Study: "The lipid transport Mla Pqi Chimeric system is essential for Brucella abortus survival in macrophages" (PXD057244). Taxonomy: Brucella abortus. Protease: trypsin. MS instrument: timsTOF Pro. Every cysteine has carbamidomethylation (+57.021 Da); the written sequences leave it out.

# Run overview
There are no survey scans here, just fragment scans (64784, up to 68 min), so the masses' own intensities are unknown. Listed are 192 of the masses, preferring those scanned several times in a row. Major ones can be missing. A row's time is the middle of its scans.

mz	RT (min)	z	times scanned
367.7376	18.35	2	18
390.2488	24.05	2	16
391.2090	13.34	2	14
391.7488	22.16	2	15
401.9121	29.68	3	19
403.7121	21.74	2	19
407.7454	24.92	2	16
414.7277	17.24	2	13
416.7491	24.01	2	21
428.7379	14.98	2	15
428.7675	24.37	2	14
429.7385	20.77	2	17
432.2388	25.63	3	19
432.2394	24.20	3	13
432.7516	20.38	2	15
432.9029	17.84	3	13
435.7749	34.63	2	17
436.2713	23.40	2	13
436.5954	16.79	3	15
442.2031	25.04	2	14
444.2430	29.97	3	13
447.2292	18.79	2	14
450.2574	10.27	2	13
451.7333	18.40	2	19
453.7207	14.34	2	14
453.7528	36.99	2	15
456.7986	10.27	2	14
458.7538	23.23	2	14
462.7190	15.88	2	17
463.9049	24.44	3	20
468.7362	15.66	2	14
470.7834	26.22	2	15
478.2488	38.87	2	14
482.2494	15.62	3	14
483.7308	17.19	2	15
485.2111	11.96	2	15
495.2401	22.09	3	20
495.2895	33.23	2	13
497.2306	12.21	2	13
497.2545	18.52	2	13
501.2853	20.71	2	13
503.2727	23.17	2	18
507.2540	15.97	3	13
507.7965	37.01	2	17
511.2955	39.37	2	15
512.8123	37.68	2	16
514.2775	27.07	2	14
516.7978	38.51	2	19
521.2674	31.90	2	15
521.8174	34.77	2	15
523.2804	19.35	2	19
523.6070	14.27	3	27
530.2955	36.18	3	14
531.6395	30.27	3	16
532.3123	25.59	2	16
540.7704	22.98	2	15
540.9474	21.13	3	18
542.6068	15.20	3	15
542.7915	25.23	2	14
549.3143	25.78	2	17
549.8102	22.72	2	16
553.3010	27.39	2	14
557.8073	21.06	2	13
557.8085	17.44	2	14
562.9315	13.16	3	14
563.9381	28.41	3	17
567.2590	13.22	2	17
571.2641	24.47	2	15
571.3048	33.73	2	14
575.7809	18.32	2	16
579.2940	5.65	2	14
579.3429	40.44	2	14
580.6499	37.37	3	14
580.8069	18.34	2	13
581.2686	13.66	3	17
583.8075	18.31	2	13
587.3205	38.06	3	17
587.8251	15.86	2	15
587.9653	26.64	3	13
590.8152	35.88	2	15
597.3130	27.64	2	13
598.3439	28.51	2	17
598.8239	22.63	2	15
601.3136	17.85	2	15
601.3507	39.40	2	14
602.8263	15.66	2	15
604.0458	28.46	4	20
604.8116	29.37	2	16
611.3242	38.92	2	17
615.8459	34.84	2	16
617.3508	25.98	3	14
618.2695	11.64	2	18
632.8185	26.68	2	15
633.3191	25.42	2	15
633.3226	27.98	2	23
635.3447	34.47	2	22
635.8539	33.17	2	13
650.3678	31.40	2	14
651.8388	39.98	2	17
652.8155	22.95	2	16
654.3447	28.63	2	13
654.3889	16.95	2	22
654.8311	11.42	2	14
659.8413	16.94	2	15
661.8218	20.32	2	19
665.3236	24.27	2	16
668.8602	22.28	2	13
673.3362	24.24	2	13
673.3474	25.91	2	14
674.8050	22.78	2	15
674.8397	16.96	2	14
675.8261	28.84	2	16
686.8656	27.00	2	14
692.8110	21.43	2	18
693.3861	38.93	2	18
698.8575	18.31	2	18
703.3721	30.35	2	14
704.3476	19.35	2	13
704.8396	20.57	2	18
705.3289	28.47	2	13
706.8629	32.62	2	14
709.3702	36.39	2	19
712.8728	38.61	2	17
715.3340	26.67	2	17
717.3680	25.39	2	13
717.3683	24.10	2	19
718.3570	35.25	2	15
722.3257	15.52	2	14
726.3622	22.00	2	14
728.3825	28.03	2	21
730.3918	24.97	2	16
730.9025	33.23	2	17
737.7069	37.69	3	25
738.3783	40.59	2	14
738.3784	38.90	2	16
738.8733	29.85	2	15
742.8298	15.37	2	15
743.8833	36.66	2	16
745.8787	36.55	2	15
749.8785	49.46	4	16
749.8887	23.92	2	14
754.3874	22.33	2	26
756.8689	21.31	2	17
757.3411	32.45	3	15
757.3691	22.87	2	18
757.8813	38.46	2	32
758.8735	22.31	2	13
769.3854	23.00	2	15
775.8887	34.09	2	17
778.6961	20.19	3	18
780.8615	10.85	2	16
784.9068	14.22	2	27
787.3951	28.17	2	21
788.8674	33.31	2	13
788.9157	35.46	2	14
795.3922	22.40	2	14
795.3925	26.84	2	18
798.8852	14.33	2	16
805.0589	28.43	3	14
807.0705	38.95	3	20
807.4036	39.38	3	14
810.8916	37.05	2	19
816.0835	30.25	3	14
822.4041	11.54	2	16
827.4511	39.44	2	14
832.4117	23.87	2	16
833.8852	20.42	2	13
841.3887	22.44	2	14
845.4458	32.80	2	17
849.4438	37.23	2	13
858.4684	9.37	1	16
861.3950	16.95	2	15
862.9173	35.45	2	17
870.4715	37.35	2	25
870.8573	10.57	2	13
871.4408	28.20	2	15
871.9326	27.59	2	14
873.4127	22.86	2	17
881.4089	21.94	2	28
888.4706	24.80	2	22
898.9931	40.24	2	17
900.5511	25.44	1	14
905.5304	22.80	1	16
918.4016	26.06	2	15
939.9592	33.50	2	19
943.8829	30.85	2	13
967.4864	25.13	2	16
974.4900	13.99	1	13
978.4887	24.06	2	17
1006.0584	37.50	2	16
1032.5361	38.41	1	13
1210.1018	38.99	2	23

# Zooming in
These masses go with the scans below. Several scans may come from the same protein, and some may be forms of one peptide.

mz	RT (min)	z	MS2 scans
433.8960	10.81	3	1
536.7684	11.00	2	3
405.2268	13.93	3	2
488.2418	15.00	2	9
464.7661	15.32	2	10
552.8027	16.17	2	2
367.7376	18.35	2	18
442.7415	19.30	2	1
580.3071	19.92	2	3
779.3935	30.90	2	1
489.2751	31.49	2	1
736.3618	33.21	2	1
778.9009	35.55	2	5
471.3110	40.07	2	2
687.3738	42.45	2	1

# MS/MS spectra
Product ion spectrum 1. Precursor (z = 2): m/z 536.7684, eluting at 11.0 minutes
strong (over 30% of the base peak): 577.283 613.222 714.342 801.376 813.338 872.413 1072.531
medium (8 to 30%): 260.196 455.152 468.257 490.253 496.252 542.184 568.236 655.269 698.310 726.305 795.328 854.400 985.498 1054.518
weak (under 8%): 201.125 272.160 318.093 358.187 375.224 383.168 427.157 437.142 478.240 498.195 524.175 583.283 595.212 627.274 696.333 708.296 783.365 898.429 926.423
Top candidate: SLASHSDDLK
ID confidence: high, 99%
Protein: DUF883 domain-containing protein (BruAb1_1188, Q57CV8)
Assigned peaks: y8 (872.413); parent (1072.531); y7 (801.376); b8 (813.338); y6 (714.342); y5 (577.283); y2 (260.196); internal-HSDD (455.152); y8-H2O (854.400); y9 (985.498); a5 (468.257); b7 (698.310); b8-H2O (795.328); y4 (490.253); b5 (496.252); b9 (926.423); y3 (375.224); internal-SDD (318.093); y7-H2O (783.365); y6-H2O (696.333); b5-H2O (478.240); b6 (583.283); internal-ASHS (383.168); internal-SHSD (427.157); b3 (272.160); b2 (201.125); a9 (898.429)

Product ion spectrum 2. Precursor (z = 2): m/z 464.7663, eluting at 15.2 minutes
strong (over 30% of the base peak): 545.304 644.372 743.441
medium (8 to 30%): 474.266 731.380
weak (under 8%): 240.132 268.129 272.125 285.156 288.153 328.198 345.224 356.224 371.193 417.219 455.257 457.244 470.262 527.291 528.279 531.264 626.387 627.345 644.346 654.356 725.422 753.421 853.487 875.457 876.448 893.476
Top candidate: GQVVAEAVR
ID confidence: high, 99%
Protein: DUF883 domain-containing protein (BruAb1_1188, Q57CV8)
Assigned peaks: y6 (644.372); y7 (743.441); y5 (545.304); y4 (474.266); y3 (345.224); internal-VAEA (371.193); b3 (285.156); y3-NH3 (328.198); y6-NH3 (627.345); y5-NH3 (528.279); y4-NH3 (457.244); y8-H2O (853.487); b3-NH3 (268.129); y5-H2O (527.291); internal-AEA (272.125); b5 (455.257)

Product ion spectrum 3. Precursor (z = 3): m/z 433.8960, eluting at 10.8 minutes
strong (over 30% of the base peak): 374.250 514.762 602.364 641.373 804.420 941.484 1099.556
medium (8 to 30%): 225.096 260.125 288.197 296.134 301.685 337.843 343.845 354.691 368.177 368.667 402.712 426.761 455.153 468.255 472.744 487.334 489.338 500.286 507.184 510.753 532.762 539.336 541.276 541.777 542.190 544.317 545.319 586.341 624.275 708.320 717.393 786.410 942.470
Compared with scan 1, the neutral mass is about 227.14 Da heavier. Shifted by that mass: that scan's y2 to 487.334 (y4 here), y3 to 602.364 (y5 here), y4 to 717.393 (y6 here), y5 to 804.420 (y7 here), y6 to 941.484 (y8 here).
Top candidate: SLASHSDDLKAR
ID confidence: high, 99%
Protein: DUF883 domain-containing protein (BruAb1_1188, Q57CV8)
Assigned peaks: y5 (602.364); y7 (804.420); y9(2+) (514.762); y10 (1099.556); y8 (941.484); y3 (374.250); y4 (487.334); y6 (717.393); internal-ASH (296.134); internal-HSDD (455.153); y5(2+) (301.685); y7(2+) (402.712); y7-H2O (786.410); y10-H2O(2+)+i (541.777); y10-H2O(2+) (541.276)

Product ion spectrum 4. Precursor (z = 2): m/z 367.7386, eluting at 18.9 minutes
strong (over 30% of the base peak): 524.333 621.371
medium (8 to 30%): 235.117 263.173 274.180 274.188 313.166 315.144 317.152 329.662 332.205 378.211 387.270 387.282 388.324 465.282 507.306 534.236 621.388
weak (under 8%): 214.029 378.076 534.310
Top candidate: no peptide assigned

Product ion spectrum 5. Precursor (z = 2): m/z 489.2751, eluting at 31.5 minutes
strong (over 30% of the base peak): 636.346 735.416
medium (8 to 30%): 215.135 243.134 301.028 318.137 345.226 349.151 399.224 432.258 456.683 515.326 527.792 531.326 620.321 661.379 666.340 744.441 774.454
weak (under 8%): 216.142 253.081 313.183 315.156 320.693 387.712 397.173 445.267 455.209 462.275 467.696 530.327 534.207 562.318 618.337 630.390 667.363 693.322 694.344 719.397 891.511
Top candidate: ELVFGGVTR
ID confidence: medium, 65%
Protein: UspA domain-containing protein (BruAb1_1052, Q57D84), if the peptide is right
Assigned peaks: y6 (636.346); y7 (735.416); a2 (215.135); b2 (243.134); y4 (432.258); y6-H2O (618.337)
Likely interfering peptide: SFNVVSLGR/2 at m/z 489.77, with y3 (345.226); b3 (349.151); y5 (531.326); y6 (630.390); y7 (744.441)

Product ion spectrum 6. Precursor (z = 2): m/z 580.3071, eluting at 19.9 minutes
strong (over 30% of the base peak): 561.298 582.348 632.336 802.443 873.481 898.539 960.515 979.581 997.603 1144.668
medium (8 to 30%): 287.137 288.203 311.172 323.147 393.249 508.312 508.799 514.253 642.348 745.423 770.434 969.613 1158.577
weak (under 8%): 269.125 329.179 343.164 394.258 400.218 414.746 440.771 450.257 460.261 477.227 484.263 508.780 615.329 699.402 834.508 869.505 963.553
Top candidate: AQSAGIATGDLR
ID confidence: high, 99%
Protein: UDP-N-acetylmuramoylalanine--D-glutamate ligase (murD, Q57C76)
Assigned peaks: y6 (632.336); y10 (960.515); y9 (873.481); y8 (802.443); y5 (561.298); y2 (288.203); b3 (287.137); y7 (745.423); b3-H2O (269.125)

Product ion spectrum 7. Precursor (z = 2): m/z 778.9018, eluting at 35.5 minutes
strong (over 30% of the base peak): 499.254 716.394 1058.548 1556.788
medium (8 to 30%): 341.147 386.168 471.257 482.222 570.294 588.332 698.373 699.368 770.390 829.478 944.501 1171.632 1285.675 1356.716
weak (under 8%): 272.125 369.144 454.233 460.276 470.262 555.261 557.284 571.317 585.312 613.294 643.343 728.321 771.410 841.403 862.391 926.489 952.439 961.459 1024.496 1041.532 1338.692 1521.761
Top candidate: AEANINDIQQALEK
ID confidence: high, 99%
Protein: DUF883 domain-containing protein (BruAb1_1188, Q57CV8)
Assigned peaks: y9 (1058.548); y6 (716.394); parent (1556.788); b5 (499.254); y8 (944.501); y10 (1171.632); a5 (471.257); y12 (1356.716); y7 (829.478); y5 (588.332); parent-NH3(2+) (770.390); b4 (386.168); b5-NH3 (482.222); y6-NH3 (699.368); y11 (1285.675); b4-NH3 (369.144); y4 (460.276); y11(2+) (643.343); y12-H2O (1338.692); b3 (272.125); b6 (613.294); b8 (841.403); b7 (728.321); y8-H2O (926.489); b9-NH3 (952.439)

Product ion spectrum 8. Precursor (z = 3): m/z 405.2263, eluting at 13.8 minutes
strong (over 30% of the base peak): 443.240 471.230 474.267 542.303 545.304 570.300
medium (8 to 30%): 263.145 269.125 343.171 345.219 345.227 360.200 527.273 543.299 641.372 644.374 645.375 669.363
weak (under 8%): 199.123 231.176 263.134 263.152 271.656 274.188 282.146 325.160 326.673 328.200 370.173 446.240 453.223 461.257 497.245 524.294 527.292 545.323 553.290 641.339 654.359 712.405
Relative to scan 2, the neutral mass is about 285.14 Da heavier. The peaks in common include that scan's y3, y4, y5 and y6. Moved by the same mass: that scan's b3 to 570.300 (b5 here).
Top candidate: ERGQVVAEAVR
ID confidence: high, 99%
Protein: DUF883 domain-containing protein (BruAb1_1188, Q57CV8)
Assigned peaks: y5 (545.304); b5 (570.300); b4 (471.230); a5 (542.303); y4 (474.267); y3 (345.227); b3 (343.171); y6 (644.374); b6 (669.363); a6 (641.372); b2-NH3 (269.125); y2 (274.188); y3-NH3 (328.200); y5-H2O (527.292); b6-NH3(2+) (326.673); b4-H2O (453.223); b3-H2O (325.160)

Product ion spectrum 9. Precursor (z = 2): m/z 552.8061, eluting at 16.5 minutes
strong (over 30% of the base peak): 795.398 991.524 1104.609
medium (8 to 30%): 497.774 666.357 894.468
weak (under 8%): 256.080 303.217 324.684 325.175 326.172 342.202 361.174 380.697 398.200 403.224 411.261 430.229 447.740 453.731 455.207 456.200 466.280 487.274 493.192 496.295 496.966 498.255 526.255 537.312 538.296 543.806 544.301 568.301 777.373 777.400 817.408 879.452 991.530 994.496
Top candidate: no confident match

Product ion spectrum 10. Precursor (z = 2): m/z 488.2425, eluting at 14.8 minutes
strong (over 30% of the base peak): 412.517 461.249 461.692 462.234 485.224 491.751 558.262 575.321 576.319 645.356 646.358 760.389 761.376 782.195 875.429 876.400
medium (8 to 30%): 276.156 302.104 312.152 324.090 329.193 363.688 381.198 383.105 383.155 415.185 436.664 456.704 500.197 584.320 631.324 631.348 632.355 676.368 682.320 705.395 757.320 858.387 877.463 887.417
Top candidate: unassigned

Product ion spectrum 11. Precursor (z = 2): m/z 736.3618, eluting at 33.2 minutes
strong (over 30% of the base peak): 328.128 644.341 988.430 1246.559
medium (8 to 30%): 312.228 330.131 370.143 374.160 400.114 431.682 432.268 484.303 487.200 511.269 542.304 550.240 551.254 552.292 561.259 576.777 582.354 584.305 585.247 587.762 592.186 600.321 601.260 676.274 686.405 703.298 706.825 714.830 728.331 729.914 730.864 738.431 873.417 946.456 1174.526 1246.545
Top candidate: IIAWDDNPDSVAR
ID confidence: fairly high, 90%
Protein: UDP-N-acetylmuramoylalanine--D-glutamate ligase (murD, Q57C76)
Assigned peaks: y6 (644.341); y9 (988.430); y10(2+) (587.762); y10 (1174.526); y8 (873.417); y4 (432.268); b4 (484.303)

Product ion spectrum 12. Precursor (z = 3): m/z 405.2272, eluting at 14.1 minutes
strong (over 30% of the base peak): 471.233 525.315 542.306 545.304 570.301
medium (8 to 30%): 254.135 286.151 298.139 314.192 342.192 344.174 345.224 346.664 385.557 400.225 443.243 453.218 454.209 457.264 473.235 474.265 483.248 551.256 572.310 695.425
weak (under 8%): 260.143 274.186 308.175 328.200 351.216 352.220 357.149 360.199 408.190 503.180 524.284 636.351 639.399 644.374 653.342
Same precursor as scan 8 and at about the same time. The peaks in common include that scan's b4, b5, y2, y3, y4, y5 and y6.
Top candidate: ERGQVVAEAVR
ID confidence: high, 99%
Protein: DUF883 domain-containing protein (BruAb1_1188, Q57CV8)
Assigned peaks: y5 (545.304); a5 (542.306); b4 (471.233); b5 (570.301); y4 (474.265); y3 (345.224); b4-NH3 (454.209); b2 (286.151); b4-H2O (453.218); y6 (644.374); y3-NH3 (328.200); y2 (274.186)

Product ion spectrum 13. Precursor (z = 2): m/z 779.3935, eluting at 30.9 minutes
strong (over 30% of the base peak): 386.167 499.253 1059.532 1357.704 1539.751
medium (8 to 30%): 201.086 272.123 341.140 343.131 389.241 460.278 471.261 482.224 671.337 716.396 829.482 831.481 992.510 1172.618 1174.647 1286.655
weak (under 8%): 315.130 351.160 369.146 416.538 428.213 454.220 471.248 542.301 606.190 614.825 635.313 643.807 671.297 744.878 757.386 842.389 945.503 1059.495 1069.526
Compared with scan 7, this peptide measures about 0.98 Da heavier. Shared peaks include that scan's b3, b4, b5, y4, y6 and y7. Moved by the same mass: that scan's b8 to 842.389, y9 to 1059.532, y10 to 1172.618, y11 to 1286.655, y12 to 1357.704.
Top candidate: AEANIN[Deamidated]DIQQALEK
ID confidence: medium, 75%
Protein: DUF883 domain-containing protein (BruAb1_1188, Q57CV8), if the peptide is right
Assigned peaks: y9 (1059.532); b5 (499.253); b4 (386.167); y12 (1357.704); y11 (1286.655); y10 (1172.618); y6 (716.396); y3 (389.241); b2 (201.086); y4 (460.278); y7 (829.482); b5-NH3 (482.224); b3 (272.123); a5 (471.261); internal-EAN (315.130); b4-NH3 (369.146); internal-EANI (428.213); y11-NH3(2+) (635.313); b8 (842.389)

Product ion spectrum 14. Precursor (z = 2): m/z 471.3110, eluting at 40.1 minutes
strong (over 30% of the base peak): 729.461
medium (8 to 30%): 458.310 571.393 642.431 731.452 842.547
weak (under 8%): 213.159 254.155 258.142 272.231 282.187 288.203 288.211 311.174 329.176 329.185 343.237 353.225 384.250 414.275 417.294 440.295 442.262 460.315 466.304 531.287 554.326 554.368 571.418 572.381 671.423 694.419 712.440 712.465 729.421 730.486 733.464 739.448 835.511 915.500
Top candidate: VLSAIGLLR
ID confidence: high, 99%
Protein: UspA domain-containing protein (BruAb1_1052, Q57D84)
Assigned peaks: y7 (729.461); y5 (571.393); y4 (458.310); y6 (642.431); y8 (842.547); y2 (288.203); y5-NH3 (554.368); y7-NH3 (712.440); b2 (213.159); y4-H2O (440.295); internal-SAIG (329.185); b5-H2O (466.304)

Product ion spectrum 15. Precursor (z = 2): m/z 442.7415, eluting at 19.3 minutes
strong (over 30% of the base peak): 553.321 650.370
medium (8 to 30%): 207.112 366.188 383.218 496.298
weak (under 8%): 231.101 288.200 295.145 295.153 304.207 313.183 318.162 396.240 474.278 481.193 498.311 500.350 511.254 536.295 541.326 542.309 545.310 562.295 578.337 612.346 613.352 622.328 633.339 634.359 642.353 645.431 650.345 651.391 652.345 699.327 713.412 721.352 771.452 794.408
Top candidate: SFPGLAHR
ID confidence: high, 99%
Protein: UDP-N-acetylmuramoylalanine--D-glutamate ligase (murD, Q57C76)
Assigned peaks: y6 (650.370); y5 (553.321); y4 (496.298); y3-NH3 (366.188); a2 (207.112); y3 (383.218); y5-NH3 (536.295); y6-NH3 (633.339); y2-NH3 (295.153)

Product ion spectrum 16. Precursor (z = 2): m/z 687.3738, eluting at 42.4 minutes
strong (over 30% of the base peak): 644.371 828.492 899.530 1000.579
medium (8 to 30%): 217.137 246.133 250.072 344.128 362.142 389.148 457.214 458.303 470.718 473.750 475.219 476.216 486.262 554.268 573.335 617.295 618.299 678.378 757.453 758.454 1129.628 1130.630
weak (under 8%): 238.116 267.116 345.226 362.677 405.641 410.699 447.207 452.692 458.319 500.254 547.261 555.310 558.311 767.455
Top candidate: LMETAALADLVAR
ID confidence: high, 99%
Protein: DNA repair protein RadA (radA, Q2YMH5)
Assigned peaks: y8 (828.492); y6 (644.371); y10 (1000.579); y9 (899.530); y11+i (1130.630); y11 (1129.628); y7 (757.453); y5 (573.335); b4 (475.219); a2 (217.137); y4 (458.303); parent-H2O(2+) (678.378); b4-H2O (457.214); b6 (617.295); y3 (345.226)

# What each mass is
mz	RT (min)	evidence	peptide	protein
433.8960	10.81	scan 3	SLASHSDDLKAR	DUF883 domain-containing protein (Q57CV8)
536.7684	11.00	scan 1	SLASHSDDLK	DUF883 domain-containing protein (Q57CV8)
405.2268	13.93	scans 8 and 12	ERGQVVAEAVR	DUF883 domain-containing protein (Q57CV8)
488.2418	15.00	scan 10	not assigned	-
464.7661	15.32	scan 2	GQVVAEAVR	DUF883 domain-containing protein (Q57CV8)
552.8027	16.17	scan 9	not assigned	-
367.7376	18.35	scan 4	not assigned	-
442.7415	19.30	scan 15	SFPGLAHR	murD
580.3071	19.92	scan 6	AQSAGIATGDLR	murD
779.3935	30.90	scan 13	AEANIN[Deamidated]DIQQALEK (uncertain)	DUF883 domain-containing protein (Q57CV8), if the peptide is right
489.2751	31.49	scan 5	ELVFGGVTR (uncertain)	UspA domain-containing protein (Q57D84), if the peptide is right
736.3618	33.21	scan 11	IIAWDDNPDSVAR	murD
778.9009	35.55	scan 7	AEANINDIQQALEK	DUF883 domain-containing protein (Q57CV8)
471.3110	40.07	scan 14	VLSAIGLLR	UspA domain-containing protein (Q57D84)
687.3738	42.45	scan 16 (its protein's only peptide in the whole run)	LMETAALADLVAR	radA (rests on one peptide)

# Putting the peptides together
- Scans 1, 2, 3, 7, 8 and 12: 5 peptides of DUF883 domain-containing protein (BruAb1_1188, Q57CV8). These scans cover residues 2-15, 30-41 and 62-72 of its 104 residues. Scan 13 may belong here too.
- Scans 6, 11 and 15: 3 peptides of UDP-N-acetylmuramoylalanine--D-glutamate ligase (murD, Q57C76). These scans cover residues 35-59 and 313-320 of its 467 residues.